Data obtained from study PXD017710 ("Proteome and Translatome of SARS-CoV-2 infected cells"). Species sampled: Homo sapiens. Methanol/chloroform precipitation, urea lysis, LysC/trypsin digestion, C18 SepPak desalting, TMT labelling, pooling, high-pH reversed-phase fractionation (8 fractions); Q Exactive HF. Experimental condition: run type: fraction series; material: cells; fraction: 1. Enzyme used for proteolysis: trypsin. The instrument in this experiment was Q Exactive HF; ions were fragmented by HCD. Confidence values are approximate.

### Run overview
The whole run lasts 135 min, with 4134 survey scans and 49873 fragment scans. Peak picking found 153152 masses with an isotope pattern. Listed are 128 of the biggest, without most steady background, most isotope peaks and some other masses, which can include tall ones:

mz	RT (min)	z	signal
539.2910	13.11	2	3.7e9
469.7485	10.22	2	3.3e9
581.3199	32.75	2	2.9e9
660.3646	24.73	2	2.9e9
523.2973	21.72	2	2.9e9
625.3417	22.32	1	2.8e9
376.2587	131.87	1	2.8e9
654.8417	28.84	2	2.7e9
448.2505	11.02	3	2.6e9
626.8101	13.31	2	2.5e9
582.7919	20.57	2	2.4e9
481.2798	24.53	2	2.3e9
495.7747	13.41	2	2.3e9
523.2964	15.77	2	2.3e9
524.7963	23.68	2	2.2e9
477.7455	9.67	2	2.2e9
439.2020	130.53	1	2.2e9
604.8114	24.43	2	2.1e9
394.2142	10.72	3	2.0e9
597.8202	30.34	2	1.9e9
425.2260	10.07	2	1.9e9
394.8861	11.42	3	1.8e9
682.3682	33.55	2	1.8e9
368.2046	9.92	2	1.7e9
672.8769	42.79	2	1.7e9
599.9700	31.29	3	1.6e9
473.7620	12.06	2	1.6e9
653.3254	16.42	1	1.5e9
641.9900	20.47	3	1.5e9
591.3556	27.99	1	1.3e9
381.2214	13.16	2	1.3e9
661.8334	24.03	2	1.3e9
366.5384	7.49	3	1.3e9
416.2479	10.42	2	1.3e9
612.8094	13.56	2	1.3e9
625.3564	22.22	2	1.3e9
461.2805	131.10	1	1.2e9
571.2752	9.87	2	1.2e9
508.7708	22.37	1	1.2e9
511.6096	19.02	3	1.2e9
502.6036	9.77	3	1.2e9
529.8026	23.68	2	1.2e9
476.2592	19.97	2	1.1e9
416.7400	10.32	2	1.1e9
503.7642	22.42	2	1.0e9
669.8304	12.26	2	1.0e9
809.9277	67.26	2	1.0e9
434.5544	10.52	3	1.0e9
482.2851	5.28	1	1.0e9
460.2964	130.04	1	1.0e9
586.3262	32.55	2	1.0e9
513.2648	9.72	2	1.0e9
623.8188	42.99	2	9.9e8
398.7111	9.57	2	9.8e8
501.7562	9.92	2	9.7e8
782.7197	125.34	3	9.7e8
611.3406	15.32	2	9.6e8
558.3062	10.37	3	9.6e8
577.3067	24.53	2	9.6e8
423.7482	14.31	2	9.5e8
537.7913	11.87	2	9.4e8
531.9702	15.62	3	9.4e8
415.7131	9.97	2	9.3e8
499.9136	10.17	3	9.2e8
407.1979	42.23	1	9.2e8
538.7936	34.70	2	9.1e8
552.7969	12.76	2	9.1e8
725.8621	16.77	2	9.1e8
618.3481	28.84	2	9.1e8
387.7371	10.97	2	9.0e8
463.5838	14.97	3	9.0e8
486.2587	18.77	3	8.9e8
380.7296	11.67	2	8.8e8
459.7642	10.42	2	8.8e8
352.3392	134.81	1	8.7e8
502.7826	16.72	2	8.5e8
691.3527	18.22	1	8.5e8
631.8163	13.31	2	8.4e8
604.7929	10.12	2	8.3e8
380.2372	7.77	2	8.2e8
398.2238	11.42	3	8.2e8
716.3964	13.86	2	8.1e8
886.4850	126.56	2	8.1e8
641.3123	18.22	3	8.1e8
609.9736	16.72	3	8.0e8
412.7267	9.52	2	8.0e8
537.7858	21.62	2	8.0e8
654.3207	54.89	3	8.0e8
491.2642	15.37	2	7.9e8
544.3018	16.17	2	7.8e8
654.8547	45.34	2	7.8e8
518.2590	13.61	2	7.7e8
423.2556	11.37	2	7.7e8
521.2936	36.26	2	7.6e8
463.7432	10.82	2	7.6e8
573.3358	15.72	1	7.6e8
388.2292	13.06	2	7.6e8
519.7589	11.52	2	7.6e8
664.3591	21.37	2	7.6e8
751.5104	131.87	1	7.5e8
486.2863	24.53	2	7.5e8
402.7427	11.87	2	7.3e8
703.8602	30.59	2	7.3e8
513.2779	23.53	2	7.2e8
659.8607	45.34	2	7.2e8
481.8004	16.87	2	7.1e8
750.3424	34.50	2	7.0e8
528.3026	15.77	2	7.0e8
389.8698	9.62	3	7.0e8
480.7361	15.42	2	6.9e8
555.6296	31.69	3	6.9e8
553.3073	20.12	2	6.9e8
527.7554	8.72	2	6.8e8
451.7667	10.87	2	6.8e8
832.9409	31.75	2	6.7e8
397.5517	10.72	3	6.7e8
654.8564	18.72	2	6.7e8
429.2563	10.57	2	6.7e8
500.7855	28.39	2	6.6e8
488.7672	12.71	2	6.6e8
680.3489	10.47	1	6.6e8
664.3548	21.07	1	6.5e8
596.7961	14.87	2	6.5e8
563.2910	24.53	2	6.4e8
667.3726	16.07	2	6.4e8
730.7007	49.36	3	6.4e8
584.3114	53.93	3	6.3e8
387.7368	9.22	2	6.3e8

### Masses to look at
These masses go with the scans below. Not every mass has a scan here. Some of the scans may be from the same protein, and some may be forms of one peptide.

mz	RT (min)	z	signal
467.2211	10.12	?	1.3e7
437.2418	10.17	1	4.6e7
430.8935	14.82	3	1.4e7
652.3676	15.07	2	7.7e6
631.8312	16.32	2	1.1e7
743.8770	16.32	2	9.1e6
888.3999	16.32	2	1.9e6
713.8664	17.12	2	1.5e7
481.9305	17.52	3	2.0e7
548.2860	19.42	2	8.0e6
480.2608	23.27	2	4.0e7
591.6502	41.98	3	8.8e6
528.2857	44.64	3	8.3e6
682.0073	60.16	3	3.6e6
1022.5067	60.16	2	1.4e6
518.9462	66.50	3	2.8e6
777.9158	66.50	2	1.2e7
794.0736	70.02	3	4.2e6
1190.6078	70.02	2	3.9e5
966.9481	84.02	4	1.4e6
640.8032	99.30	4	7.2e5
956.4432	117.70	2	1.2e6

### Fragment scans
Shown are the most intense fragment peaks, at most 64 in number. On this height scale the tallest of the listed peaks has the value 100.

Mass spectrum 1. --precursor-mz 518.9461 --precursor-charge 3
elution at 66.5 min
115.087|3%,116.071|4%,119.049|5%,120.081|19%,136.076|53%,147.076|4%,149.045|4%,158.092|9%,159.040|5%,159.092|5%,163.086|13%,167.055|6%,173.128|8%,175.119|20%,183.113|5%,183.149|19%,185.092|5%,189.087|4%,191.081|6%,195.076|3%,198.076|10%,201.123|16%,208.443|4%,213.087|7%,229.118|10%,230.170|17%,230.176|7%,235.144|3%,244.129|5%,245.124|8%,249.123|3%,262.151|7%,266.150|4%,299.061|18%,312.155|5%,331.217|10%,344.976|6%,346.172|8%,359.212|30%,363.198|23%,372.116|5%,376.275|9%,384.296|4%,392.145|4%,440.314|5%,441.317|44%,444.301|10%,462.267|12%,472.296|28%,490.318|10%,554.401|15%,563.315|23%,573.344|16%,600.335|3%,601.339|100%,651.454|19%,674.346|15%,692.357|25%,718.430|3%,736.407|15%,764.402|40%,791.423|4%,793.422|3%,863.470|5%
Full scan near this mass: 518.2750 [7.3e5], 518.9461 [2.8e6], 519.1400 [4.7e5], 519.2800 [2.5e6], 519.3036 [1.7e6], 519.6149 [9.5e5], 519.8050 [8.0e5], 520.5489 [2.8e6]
Peaks accounted for:
immonium Y 136.076
y1-NH3 158.092
internal TV-CO 173.128
y1 175.119
internal TV-H2O 183.113
internal TS 189.087
internal TV 201.123
internal VE 229.118
tag ion 230.170
y2-NH3 245.124
y2 262.151
a1 331.217
y3-NH3 346.172
b1 359.212
y3 363.198
a2 444.301
y4 462.267
b2 472.296
y5 563.315
a3 573.344
b3 601.339
y6-H2O 674.346
y6 692.357
a4 736.407
b4 764.402
y7 791.423
b5 863.470
Call: [TMT6plex]-EIEYVETVTSR - secure
Source protein: BAR/IMD domain-containing adapter protein 2-like 1 (BAIAP2L1, Q9UHR4)

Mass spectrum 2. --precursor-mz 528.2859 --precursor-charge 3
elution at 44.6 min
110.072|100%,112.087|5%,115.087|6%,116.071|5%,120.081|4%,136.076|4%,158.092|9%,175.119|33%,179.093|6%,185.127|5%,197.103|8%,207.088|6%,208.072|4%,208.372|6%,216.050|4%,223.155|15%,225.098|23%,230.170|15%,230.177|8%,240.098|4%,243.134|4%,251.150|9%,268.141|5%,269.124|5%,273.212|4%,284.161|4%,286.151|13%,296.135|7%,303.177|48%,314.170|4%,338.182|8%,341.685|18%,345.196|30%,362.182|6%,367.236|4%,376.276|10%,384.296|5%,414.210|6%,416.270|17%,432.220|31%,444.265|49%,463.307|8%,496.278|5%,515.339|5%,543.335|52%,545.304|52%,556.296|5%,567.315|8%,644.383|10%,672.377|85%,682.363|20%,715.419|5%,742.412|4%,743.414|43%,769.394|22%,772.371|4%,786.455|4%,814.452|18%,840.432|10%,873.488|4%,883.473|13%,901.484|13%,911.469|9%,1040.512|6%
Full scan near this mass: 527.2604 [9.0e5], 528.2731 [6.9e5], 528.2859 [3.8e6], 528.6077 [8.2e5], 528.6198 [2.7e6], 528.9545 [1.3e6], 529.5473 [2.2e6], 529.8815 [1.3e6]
Peaks accounted for:
immonium H 110.072
immonium R-NH3 112.087
y1-NH3 158.092
y1 175.119
internal SH-CO 197.103
internal SH-H2O 207.088
internal HI-CO 223.155
internal SH 225.098
tag ion 230.170
internal IE 243.134
internal HI 251.150
y2-NH3 286.151
internal ASH 296.135
y2 303.177
internal SHI 338.182
y5 2+ 341.685
b1 345.196
y3-H2O 414.210
a2 416.270
y3 432.220
b2 444.265
a3 515.339
b3 543.335
y4 545.304
b9-H2O 2+ 567.315
a4 644.383
b4 672.377
y5 682.363
a5 715.419
b5 743.414
y6 769.394
a6 786.455
b6 814.452
y7 840.432
a7 873.488
b7-H2O 883.473
b7 901.484
y8 911.469
y9 1040.512
Call: [TMT6plex]-DVVEAASHIEQR - secure
Source protein: Integrin alpha-11 (ITGA11, Q9UKX5)

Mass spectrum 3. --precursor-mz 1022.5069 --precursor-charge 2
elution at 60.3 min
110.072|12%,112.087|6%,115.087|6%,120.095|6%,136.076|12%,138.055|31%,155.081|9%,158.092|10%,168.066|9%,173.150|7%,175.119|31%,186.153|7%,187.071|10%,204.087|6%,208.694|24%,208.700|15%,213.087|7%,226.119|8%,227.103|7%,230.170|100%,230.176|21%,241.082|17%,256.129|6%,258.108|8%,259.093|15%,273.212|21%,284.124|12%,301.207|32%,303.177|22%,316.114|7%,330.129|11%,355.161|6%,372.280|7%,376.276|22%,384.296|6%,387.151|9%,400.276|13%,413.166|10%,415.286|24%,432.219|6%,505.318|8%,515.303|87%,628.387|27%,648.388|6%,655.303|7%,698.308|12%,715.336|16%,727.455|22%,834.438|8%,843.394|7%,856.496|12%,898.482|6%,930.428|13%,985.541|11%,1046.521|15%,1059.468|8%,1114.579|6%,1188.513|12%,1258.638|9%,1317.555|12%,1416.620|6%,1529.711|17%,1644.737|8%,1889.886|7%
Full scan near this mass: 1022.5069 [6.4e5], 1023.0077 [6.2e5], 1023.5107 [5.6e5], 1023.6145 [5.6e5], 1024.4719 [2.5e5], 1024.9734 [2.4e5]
Peaks accounted for:
immonium R-NH3 112.087
internal PG 155.081
y1-NH3 158.092
y1 175.119
internal GE 187.071
internal GAP 226.119
tag ion 230.170
internal EE-H2O 241.082
internal EQ 258.108
internal EE 259.093
a1 273.212
internal PGE 284.124
b1 301.207
y2 303.177
internal GEE 316.114
internal APGE 355.161
a2 372.280
internal EEQ 387.151
b2 400.276
internal PGEE 413.166
y3 432.219
b3 515.303
b4 628.387
y6-NH3 698.308
y6 715.336
b5 727.455
y8 843.394
b6 856.496
y9 930.428
b7 985.541
y10 1059.468
b8 1114.579
y11 1188.513
b10 1258.638
y12 1317.555
y13 1416.620
y14 1529.711
y15 1644.737
Call: [TMT6plex]-AVDLVEEESGAPGEEQR - secure
Source protein: Pre-mRNA-splicing factor ATP-dependent RNA helicase DHX16 (DHX16, O60231)

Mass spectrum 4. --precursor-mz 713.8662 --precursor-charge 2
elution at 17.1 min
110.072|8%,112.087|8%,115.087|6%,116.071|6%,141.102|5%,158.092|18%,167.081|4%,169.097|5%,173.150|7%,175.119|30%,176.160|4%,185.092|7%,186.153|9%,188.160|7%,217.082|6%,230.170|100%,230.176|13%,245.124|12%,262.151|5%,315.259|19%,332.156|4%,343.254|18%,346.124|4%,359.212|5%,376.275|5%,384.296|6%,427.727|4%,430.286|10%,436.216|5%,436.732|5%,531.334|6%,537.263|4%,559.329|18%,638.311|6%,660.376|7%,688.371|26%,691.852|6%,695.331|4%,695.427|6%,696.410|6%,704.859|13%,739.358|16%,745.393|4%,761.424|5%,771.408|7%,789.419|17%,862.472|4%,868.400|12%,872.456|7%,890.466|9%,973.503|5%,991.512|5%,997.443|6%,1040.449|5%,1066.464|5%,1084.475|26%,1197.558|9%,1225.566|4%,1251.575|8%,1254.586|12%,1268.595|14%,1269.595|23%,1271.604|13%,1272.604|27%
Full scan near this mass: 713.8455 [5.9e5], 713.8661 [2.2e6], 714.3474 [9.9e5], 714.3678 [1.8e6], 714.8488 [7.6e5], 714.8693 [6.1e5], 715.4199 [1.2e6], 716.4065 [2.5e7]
Peaks accounted for:
immonium R-NH3 112.087
y1-NH3 158.092
y1 175.119
internal SE 217.082
tag ion 230.170
y2-NH3 245.124
y2 262.151
a1 315.259
y3-NH3 332.156
b1 343.254
internal SEE 346.124
b2 430.286
y4 436.216
a3 531.334
y5 537.263
b3 559.329
y6 638.311
a4 660.376
b4 688.371
precursor-H2O 2+ 704.859
y7 739.358
a5 761.424
b5-H2O 771.408
b5 789.419
a6 862.472
y8 868.400
b6-H2O 872.456
b6 890.466
b7-H2O 973.503
b7 991.512
y9 997.443
y10-H2O 1066.464
y10 1084.475
Call: [TMT6plex]-LSEETTTSSSR - secure
Source protein: Pre-mRNA-splicing factor CWC22 homolog (CWC22, Q9HCG8)

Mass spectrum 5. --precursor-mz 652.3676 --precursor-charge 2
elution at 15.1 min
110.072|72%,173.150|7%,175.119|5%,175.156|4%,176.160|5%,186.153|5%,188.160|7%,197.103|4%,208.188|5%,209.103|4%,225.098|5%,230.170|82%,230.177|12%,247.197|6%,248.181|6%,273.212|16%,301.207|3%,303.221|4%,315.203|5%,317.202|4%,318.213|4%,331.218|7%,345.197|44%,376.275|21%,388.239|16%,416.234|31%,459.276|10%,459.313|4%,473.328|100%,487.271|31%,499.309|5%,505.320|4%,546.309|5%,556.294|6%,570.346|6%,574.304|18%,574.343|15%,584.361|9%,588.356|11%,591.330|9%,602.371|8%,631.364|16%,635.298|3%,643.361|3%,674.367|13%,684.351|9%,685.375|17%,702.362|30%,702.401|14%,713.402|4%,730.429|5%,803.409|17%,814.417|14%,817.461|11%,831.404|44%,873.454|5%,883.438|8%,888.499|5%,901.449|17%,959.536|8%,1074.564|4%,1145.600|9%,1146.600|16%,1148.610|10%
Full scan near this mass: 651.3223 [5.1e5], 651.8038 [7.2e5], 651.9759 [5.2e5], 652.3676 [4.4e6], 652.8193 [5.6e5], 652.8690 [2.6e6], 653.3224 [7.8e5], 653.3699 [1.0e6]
Peaks accounted for:
tag ion 230.170
a1 317.202
b1 345.197
y1 376.275
a2 388.239
b2 416.234
a3 459.276
y2 473.328
b3 487.271
a4 546.309
b4-H2O 556.294
b4 574.304
y3-H2O 584.361
y3 602.371
precursor-H2O 2+ 643.361
a5 674.367
b5-H2O 684.351
b5 702.362
y4-NH3 713.402
y4 730.429
a6 803.409
y5 817.461
b6 831.404
y6 888.499
y7 959.536
Call: [TMT6plex]-DAASQEPK[TMT6plex] - secure
Source protein: Pre-mRNA-splicing factor ATP-dependent RNA helicase DHX16 (DHX16, O60231)

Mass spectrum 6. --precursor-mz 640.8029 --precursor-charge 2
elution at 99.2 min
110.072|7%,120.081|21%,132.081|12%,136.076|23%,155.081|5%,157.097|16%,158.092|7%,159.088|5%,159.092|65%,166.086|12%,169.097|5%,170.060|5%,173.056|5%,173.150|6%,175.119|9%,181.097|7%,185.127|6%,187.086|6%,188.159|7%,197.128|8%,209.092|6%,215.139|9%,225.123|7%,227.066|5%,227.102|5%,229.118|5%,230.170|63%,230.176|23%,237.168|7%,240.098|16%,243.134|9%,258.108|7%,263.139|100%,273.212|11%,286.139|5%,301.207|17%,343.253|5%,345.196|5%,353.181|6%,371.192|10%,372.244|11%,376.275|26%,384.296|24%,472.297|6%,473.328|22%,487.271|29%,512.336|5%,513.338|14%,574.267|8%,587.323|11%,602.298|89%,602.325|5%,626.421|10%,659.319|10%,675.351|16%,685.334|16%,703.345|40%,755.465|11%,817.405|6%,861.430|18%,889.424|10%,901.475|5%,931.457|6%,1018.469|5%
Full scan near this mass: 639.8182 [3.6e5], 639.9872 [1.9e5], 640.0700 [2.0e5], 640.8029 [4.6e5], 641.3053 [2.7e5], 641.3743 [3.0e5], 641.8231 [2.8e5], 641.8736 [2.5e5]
Peaks accounted for: none
Call: no reliable match

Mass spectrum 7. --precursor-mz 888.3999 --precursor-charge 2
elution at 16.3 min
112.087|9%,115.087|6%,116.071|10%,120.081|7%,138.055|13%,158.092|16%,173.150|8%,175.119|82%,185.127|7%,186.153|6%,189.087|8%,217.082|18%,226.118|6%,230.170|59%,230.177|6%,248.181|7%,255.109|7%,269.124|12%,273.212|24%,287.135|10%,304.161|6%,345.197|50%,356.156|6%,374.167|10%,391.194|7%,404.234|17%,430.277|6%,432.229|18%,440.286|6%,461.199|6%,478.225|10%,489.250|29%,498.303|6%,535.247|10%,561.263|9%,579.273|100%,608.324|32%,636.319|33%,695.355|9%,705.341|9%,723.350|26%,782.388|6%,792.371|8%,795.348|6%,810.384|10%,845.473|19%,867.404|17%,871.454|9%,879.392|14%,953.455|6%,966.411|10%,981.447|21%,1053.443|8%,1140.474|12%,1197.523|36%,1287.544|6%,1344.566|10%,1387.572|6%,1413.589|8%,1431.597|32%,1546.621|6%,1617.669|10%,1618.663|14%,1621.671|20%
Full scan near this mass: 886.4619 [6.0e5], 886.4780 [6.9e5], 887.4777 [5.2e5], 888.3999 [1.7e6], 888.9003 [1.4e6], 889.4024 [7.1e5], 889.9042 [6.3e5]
Peaks accounted for:
immonium R-NH3 112.087
immonium F 120.081
y1-NH3 158.092
y1 175.119
internal TS 189.087
internal TD 217.082
tag ion 230.170
y2-NH3 287.135
y2 304.161
b1 345.197
y3-NH3 374.167
y3 391.194
a2 404.234
b2 432.229
y4-NH3 461.199
y4 478.225
b3 489.250
y5-H2O 561.263
y5 579.273
a4 608.324
b4 636.319
a5 695.355
b5-H2O 705.341
b5 723.350
a6 782.388
b6-H2O 792.371
y7 795.348
b6 810.384
b7 867.404
precursor-H2O 2+ 879.392
a8 953.455
y9 966.411
b8 981.447
y10 1053.443
y11 1140.474
b10 1197.523
y12 1287.544
y13 1344.566
y14-H2O 1413.589
y14 1431.597
Call: [TMT6plex]-DSGFSSGNTDTSSER - secure
Source protein: Mitogen-activated protein kinase kinase kinase 20 (MAP3K20, Q9NYL2)

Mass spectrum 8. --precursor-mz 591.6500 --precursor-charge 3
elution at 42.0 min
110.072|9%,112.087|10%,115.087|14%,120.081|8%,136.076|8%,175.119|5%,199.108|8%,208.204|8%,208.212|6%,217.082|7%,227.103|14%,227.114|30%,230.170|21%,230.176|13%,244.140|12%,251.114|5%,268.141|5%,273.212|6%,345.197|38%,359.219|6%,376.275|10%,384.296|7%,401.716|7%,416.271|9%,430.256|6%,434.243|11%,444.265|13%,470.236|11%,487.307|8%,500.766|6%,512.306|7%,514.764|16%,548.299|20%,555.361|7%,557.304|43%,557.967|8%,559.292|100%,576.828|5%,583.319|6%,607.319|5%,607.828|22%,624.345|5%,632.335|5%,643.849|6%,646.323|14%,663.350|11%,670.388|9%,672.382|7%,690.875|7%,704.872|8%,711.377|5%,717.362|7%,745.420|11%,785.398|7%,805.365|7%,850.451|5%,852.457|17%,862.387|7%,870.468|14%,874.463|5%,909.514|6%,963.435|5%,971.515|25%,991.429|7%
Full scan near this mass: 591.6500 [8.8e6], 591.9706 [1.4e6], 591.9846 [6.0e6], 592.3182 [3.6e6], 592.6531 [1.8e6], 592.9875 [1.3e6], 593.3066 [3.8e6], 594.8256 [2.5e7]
Peaks accounted for:
immonium R-NH3 112.087
y2-H2O 217.082
tag ion 230.170
b1 345.197
b5 2+ 401.716
a2 416.271
b2 444.265
internal SRPE 470.236
b7 2+ 514.764
b3 559.292
y10 2+ 607.828
internal PEIQR 624.345
y5 632.335
b4 646.323
b10-NH3 2+ 704.872
y6 745.420
b5-NH3 785.398
y7 874.463
y8 971.515
Call: [TMT6plex]-DVDSRPEIQRLDT - secure
Source protein: CKLF-like MARVEL transmembrane domain-containing protein 4 (CMTM4, Q8IZR5)

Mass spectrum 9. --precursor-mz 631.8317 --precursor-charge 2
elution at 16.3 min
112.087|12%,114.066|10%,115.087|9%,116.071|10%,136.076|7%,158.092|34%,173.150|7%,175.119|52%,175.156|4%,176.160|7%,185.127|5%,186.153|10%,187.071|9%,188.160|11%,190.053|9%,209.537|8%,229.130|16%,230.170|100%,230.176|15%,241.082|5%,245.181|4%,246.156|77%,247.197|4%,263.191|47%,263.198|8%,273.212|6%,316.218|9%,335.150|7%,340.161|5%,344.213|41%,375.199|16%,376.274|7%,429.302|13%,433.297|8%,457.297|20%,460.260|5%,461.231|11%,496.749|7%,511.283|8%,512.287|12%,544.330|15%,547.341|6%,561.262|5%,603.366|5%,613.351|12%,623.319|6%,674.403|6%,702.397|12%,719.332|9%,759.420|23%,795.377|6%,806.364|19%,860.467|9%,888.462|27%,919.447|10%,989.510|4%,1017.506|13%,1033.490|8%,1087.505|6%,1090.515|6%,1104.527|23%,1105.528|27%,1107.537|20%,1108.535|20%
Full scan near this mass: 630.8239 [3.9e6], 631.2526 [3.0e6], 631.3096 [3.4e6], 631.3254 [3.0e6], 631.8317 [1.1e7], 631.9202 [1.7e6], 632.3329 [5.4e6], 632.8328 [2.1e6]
Peaks accounted for:
immonium R-NH3 112.087
y1-NH3 158.092
y1 175.119
internal GE 187.071
y2-NH3 229.130
tag ion 230.170
y2 246.156
a1 316.218
b1 344.213
y3 375.199
a2 429.302
b2 457.297
b3 544.330
y5 561.262
b4-H2O 613.351
precursor-NH3 2+ 623.319
a5 674.403
b5 702.397
y7 719.332
b6 759.420
y8 806.364
a7 860.467
b7 888.462
y9 919.447
a8 989.510
b8 1017.506
Call: [TMT6plex]-NLSSAGEEAR - secure
Source protein: Plakophilin-4 (PKP4, Q99569)

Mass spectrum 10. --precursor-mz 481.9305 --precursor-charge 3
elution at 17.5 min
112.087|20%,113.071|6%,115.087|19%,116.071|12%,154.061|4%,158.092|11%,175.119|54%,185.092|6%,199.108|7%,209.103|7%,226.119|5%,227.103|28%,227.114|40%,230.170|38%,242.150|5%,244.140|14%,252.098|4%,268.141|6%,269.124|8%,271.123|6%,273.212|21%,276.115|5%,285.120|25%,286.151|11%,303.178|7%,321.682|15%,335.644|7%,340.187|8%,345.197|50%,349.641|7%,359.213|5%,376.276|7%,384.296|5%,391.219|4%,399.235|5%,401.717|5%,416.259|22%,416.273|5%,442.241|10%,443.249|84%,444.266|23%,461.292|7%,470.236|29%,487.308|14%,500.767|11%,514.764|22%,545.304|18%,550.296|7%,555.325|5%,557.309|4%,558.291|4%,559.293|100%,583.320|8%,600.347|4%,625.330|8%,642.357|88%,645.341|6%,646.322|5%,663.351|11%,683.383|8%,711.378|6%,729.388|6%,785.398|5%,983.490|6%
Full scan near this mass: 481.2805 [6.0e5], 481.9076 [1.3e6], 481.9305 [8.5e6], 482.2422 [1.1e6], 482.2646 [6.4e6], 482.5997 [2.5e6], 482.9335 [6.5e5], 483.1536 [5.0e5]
Against scan 8, this peptide measures about 329.16 Da lighter. Shared peaks include that scan's b1, b2, b3, b4, b5 2+ and b7 2+. Moved by the same mass, divided by the ion's charge: scan 8's y5 to 303.178 (y2 here), y6 to 416.259 (y3 here), y7 to 545.304 (y4 here), y8 to 642.357 (y5 here), y10 2+ to 443.249 (y7 2+ here).
Peaks accounted for:
immonium R-NH3 112.087
y1-NH3 158.092
y1 175.119
internal PE-CO 199.108
internal PE 227.103
tag ion 230.170
internal IQ 242.150
internal SR 244.140
y2-NH3 286.151
y2 303.178
y5 2+ 321.682
internal PEI 340.187
b1 345.197
y6-NH3 2+ 391.219
y3-NH3 399.235
b5 2+ 401.717
y3 416.259
a2 416.273
y7 2+ 443.249
b2 444.266
internal SRPE 470.236
y8 2+ 500.767
b7 2+ 514.764
y4 545.304
y9 2+ 550.296
b3 559.293
y5-NH3 625.330
y5 642.357
b4 646.322
b5-NH3 785.398
y8-NH3 983.490
Call: [TMT6plex]-DVDSRPEIQR - secure
Source protein: CKLF-like MARVEL transmembrane domain-containing protein 4 (CMTM4, Q8IZR5)

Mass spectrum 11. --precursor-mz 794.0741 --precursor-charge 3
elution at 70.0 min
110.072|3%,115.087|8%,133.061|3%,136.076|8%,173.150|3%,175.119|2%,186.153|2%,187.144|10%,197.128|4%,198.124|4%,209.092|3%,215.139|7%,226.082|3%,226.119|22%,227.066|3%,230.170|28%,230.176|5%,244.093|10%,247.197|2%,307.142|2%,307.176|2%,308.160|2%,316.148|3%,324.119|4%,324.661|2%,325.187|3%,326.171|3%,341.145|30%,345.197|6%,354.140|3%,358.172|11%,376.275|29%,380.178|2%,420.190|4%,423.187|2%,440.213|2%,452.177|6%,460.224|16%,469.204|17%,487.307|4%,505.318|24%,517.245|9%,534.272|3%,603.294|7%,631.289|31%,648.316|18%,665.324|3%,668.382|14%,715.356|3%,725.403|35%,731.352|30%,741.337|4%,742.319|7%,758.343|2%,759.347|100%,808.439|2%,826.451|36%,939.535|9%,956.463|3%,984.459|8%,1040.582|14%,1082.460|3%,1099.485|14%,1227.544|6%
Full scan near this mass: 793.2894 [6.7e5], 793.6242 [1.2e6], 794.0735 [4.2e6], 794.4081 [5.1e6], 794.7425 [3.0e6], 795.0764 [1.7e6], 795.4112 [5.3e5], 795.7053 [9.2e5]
Peaks accounted for:
immonium Y 136.076
internal IT-CO 187.144
internal IT-H2O 197.128
internal QP-CO 198.124
internal IT 215.139
internal QP 226.119
tag ion 230.170
internal QD 244.093
internal PQD 341.145
b1 345.197
y1 376.275
b2 460.224
internal QPQD 469.204
y2-H2O 487.307
y2 505.318
b3 517.245
a4 603.294
b4 631.289
y3 668.382
y4 725.403
a5 731.352
b5-H2O 741.337
b5-NH3 742.319
b5 759.347
y5-H2O 808.439
y5 826.451
y6 939.535
a7 956.463
b7 984.459
y7 1040.582
b8-NH3 1082.460
b8 1099.485
b9 1227.544
Call: [TMT6plex]-DDGNQPQDQITITGYEK[TMT6plex] - secure
Source protein: Vigilin (HDLBP, Q00341)

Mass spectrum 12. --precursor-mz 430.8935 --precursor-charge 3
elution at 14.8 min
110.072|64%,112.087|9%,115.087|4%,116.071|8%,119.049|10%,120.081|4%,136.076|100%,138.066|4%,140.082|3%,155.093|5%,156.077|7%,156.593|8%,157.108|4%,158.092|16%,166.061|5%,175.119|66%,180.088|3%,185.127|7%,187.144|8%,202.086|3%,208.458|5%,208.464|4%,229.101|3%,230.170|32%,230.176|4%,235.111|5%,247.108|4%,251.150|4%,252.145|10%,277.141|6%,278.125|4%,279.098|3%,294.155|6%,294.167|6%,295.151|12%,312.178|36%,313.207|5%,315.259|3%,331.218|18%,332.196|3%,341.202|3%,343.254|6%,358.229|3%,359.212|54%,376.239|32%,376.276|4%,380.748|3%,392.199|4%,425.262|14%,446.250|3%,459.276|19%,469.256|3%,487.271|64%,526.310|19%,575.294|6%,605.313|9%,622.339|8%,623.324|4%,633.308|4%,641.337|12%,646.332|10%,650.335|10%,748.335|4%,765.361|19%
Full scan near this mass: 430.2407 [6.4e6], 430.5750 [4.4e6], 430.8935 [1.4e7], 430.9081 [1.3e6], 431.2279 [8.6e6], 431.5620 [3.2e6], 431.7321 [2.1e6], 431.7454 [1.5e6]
Peaks accounted for:
immonium H 110.072
immonium R-NH3 112.087
immonium Y 136.076
y2 2+ 156.593
y1-H2O 157.108
y1-NH3 158.092
y1 175.119
tag ion 230.170
internal IH 251.150
internal YD 279.098
y2-H2O 294.167
y2-NH3 295.151
y2 312.178
a1 331.218
b1 359.212
y3 425.262
a2 459.276
b2-H2O 469.256
b2 487.271
y4 526.310
a3 622.339
y5-H2O 623.324
b3-NH3 633.308
y5 641.337
b3 650.335
b4-NH3 748.335
b4 765.361
Call: [TMT6plex]-EQYDTIHR - secure
Source protein: Pre-mRNA-splicing factor CWC22 homolog (CWC22, Q9HCG8)

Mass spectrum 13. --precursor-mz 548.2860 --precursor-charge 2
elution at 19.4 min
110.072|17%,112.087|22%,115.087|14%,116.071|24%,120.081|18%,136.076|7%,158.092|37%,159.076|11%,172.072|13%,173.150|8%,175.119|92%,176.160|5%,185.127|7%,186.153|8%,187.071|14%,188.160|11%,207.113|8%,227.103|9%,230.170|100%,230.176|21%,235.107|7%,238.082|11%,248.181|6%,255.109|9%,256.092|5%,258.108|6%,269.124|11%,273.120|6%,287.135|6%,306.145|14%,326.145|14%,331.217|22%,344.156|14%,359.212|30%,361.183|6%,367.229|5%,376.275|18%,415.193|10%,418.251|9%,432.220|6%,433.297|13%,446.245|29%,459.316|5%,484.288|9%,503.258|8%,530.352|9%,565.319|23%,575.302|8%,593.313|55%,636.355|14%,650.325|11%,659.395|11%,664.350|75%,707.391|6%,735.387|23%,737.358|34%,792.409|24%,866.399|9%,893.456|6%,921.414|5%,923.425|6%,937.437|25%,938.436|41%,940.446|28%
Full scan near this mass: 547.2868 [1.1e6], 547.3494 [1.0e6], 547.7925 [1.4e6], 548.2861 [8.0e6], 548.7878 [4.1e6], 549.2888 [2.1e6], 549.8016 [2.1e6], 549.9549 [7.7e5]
Peaks accounted for:
immonium R-NH3 112.087
immonium F 120.081
y1-NH3 158.092
internal GE-CO 159.076
y1 175.119
internal GE 187.071
internal SF-CO 207.113
tag ion 230.170
internal SF 235.107
internal AGE 258.108
y2-NH3 287.135
internal SFA 306.145
a1 331.217
y3-NH3 344.156
b1 359.212
y3 361.183
y4-NH3 415.193
a2 418.251
y4 432.220
b2 446.245
y5 503.258
a3 565.319
b3-H2O 575.302
b3 593.313
a4 636.355
y6 650.325
b4 664.350
a5 707.391
b5 735.387
y7 737.358
b6 792.409
Call: [TMT6plex]-ESFAAGER - secure
Source protein: O-phosphoseryl-tRNA(Sec) selenium transferase (SEPSECS, Q9HD40)

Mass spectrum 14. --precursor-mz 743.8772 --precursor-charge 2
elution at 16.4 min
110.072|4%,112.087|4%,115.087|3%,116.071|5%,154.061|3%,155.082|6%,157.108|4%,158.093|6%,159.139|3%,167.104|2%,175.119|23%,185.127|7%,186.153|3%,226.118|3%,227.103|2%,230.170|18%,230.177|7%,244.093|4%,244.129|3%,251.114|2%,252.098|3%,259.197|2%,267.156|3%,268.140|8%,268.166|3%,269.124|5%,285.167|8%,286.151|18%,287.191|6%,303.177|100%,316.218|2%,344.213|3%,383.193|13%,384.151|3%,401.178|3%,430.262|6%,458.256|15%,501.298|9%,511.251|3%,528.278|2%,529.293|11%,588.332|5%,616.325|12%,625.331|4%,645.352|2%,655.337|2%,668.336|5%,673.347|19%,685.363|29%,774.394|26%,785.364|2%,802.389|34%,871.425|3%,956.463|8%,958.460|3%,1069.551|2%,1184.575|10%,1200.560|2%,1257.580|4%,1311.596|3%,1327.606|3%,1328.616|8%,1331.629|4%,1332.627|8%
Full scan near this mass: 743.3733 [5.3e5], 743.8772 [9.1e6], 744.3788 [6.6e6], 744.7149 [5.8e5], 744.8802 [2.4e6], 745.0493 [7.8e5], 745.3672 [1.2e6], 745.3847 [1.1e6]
Peaks accounted for:
immonium R-NH3 112.087
internal PG 155.082
y1-H2O 157.108
y1-NH3 158.093
y1 175.119
internal EP 227.103
tag ion 230.170
internal DQ 244.093
a1 259.197
internal PGL 268.166
y2-H2O 285.167
y2-NH3 286.151
b1 287.191
y2 303.177
a2 316.218
b2 344.213
internal PGLD 383.193
y3-NH3 401.178
a3 430.262
b3 458.256
a4 501.298
internal PGLDQ 511.251
b4 529.293
a5 588.332
b5 616.325
a6 645.352
b6-H2O 655.337
y6-NH3 668.336
b6 673.347
y6 685.363
a7 774.394
b7-NH3 785.364
b7 802.389
y8 871.425
b9 956.463
y9 958.460
b10 1069.551
b11 1184.575
y12 1200.560
Call: [TMT6plex]-GGNASGEPGLDQR - secure
Source protein: Lysine-specific demethylase 3B (KDM3B, Q7LBC6)

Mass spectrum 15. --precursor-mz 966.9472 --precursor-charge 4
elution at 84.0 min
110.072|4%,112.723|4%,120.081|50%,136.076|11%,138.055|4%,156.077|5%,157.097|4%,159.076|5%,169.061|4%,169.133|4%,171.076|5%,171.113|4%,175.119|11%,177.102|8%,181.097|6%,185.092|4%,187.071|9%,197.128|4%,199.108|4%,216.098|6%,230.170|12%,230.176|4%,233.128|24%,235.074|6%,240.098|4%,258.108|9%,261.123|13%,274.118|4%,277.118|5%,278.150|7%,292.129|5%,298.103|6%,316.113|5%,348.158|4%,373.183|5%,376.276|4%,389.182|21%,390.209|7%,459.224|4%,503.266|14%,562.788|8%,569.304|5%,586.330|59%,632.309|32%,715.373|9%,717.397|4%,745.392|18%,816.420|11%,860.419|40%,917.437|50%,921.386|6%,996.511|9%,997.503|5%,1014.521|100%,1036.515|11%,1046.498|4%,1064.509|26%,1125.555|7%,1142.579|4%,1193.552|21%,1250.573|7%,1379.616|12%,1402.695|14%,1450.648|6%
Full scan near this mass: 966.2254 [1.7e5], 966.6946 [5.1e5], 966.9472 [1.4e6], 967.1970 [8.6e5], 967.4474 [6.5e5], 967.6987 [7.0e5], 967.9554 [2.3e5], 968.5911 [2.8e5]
Peaks accounted for:
immonium F 120.081
immonium Y 136.076
internal SP-CO 157.097
internal AS 159.076
internal GE-H2O 169.061
internal PV-CO 169.133
internal PT-CO 171.113
y1 175.119
internal PT-H2O 181.097
internal SP 185.092
internal GE 187.071
internal PV 197.128
internal PT 199.108
internal SQ 216.098
tag ion 230.170
internal PY-CO 233.128
internal SM[Oxidation] 235.074
internal GEA-H2O 240.098
internal GEA 258.108
internal PY 261.123
internal FE 277.118
internal YQ 292.129
internal GEE-H2O 298.103
internal GEE 316.113
internal SM[Oxidation]I 348.158
y3-NH3 373.183
internal PYQ 389.182
y3 390.209
b3 503.266
y10-H2O 2+ 562.788
y5-NH3 569.304
y5 586.330
b4 632.309
y6 715.373
a5 717.397
b5 745.392
y7 816.420
b6 860.419
b7 917.437
y9-H2O 996.511
y9-NH3 997.503
y9 1014.521
a8 1036.515
b8-H2O 1046.498
b8 1064.509
y10-NH3 1125.555
y10 1142.579
b9 1193.552
b10 1250.573
b11 1379.616
y12 1402.695
b12 1450.648
Call: [TMT6plex]-SGEELDGFEGEASSTSM[Oxidation]ISGASSPYQPTTEPVSQR via the M+1 peak - secure
Source protein: CKLF-like MARVEL transmembrane domain-containing protein 4 (CMTM4, Q8IZR5)

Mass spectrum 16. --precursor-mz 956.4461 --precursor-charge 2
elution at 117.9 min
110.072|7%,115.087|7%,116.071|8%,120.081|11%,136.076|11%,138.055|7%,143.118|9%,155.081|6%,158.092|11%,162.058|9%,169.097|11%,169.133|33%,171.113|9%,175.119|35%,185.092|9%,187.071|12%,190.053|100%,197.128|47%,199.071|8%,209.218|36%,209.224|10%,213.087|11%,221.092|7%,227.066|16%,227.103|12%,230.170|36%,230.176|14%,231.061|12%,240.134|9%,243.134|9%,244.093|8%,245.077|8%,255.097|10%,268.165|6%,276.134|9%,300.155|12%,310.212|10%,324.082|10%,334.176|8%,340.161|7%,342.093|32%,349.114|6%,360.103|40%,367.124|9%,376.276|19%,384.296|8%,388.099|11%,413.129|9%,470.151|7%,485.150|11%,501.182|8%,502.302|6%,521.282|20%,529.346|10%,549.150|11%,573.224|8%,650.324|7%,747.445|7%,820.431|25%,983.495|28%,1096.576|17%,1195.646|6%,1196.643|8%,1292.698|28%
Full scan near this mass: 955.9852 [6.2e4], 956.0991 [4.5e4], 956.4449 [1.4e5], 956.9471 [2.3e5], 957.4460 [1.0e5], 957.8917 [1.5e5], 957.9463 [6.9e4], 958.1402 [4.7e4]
Peaks accounted for:
immonium F 120.081
immonium Y 136.076
y1-NH3 158.092
a1 162.058
y1 175.119
b1 190.053
b2-CH4SO 255.097
internal APV 268.165
internal GLE 300.155
internal PVI 310.212
internal IYG 334.176
internal EDD-H2O 342.093
internal EDD 360.103
b4-CH4SO 485.150
y4 521.282
b4 549.150
y5 650.324
y7 820.431
y8 983.495
y9 1096.576
y10 1195.646
y10 13C 1196.643
y11 1292.698
Call: [Acetyl]-M[Oxidation]EDDAPVIYGLEFQAR - secure
Source protein: EARP and GARP complex-interacting protein 1 (EIPR1, Q53HC9)

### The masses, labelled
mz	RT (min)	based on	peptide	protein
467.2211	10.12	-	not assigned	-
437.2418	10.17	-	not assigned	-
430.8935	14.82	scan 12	[TMT6plex]-EQYDTIHR	CWC22
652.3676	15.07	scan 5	[TMT6plex]-DAASQEPK[TMT6plex]	DHX16
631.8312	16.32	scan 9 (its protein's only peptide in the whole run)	[TMT6plex]-NLSSAGEEAR	PKP4 (rests on one peptide)
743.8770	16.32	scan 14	[TMT6plex]-GGNASGEPGLDQR	KDM3B
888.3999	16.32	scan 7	[TMT6plex]-DSGFSSGNTDTSSER	MAP3K20
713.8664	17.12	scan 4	[TMT6plex]-LSEETTTSSSR	CWC22
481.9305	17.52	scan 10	[TMT6plex]-DVDSRPEIQR	CMTM4
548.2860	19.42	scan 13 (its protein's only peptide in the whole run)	[TMT6plex]-ESFAAGER	SEPSECS (rests on one peptide)
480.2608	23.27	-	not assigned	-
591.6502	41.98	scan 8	[TMT6plex]-DVDSRPEIQRLDT	CMTM4
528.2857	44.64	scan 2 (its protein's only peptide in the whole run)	[TMT6plex]-DVVEAASHIEQR	ITGA11 (rests on one peptide)
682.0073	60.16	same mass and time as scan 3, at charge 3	[TMT6plex]-AVDLVEEESGAPGEEQR	DHX16
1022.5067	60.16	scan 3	[TMT6plex]-AVDLVEEESGAPGEEQR	DHX16
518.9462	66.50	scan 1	[TMT6plex]-EIEYVETVTSR	BAIAP2L1
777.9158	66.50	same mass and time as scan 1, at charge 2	[TMT6plex]-EIEYVETVTSR	BAIAP2L1
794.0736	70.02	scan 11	[TMT6plex]-DDGNQPQDQITITGYEK[TMT6plex]	HDLBP
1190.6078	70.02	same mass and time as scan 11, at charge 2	[TMT6plex]-DDGNQPQDQITITGYEK[TMT6plex]	HDLBP
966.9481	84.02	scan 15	[TMT6plex]-SGEELDGFEGEASSTSM[Oxidation]ISGASSPYQPTTEPVSQR via the M+1 peak	CMTM4
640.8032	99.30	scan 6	not assigned	-
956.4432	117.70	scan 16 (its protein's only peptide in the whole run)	[Acetyl]-M[Oxidation]EDDAPVIYGLEFQAR	EIPR1 (rests on one peptide)

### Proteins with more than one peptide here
- Scans 3 and 5: 2 peptides of Pre-mRNA-splicing factor ATP-dependent RNA helicase DHX16 (DHX16, O60231). These scans cover residues 311-327 and 345-352 of its 1041 residues.
- Scans 4 and 12: 2 peptides of Pre-mRNA-splicing factor CWC22 homolog (CWC22, Q9HCG8). These scans cover residues 531-538 and 570-580 of its 908 residues.
- Scans 8, 10 and 15: 3 peptides of CKLF-like MARVEL transmembrane domain-containing protein 4 (CMTM4, Q8IZR5). These scans cover residues 3-37 and 196-208 of its 234 residues.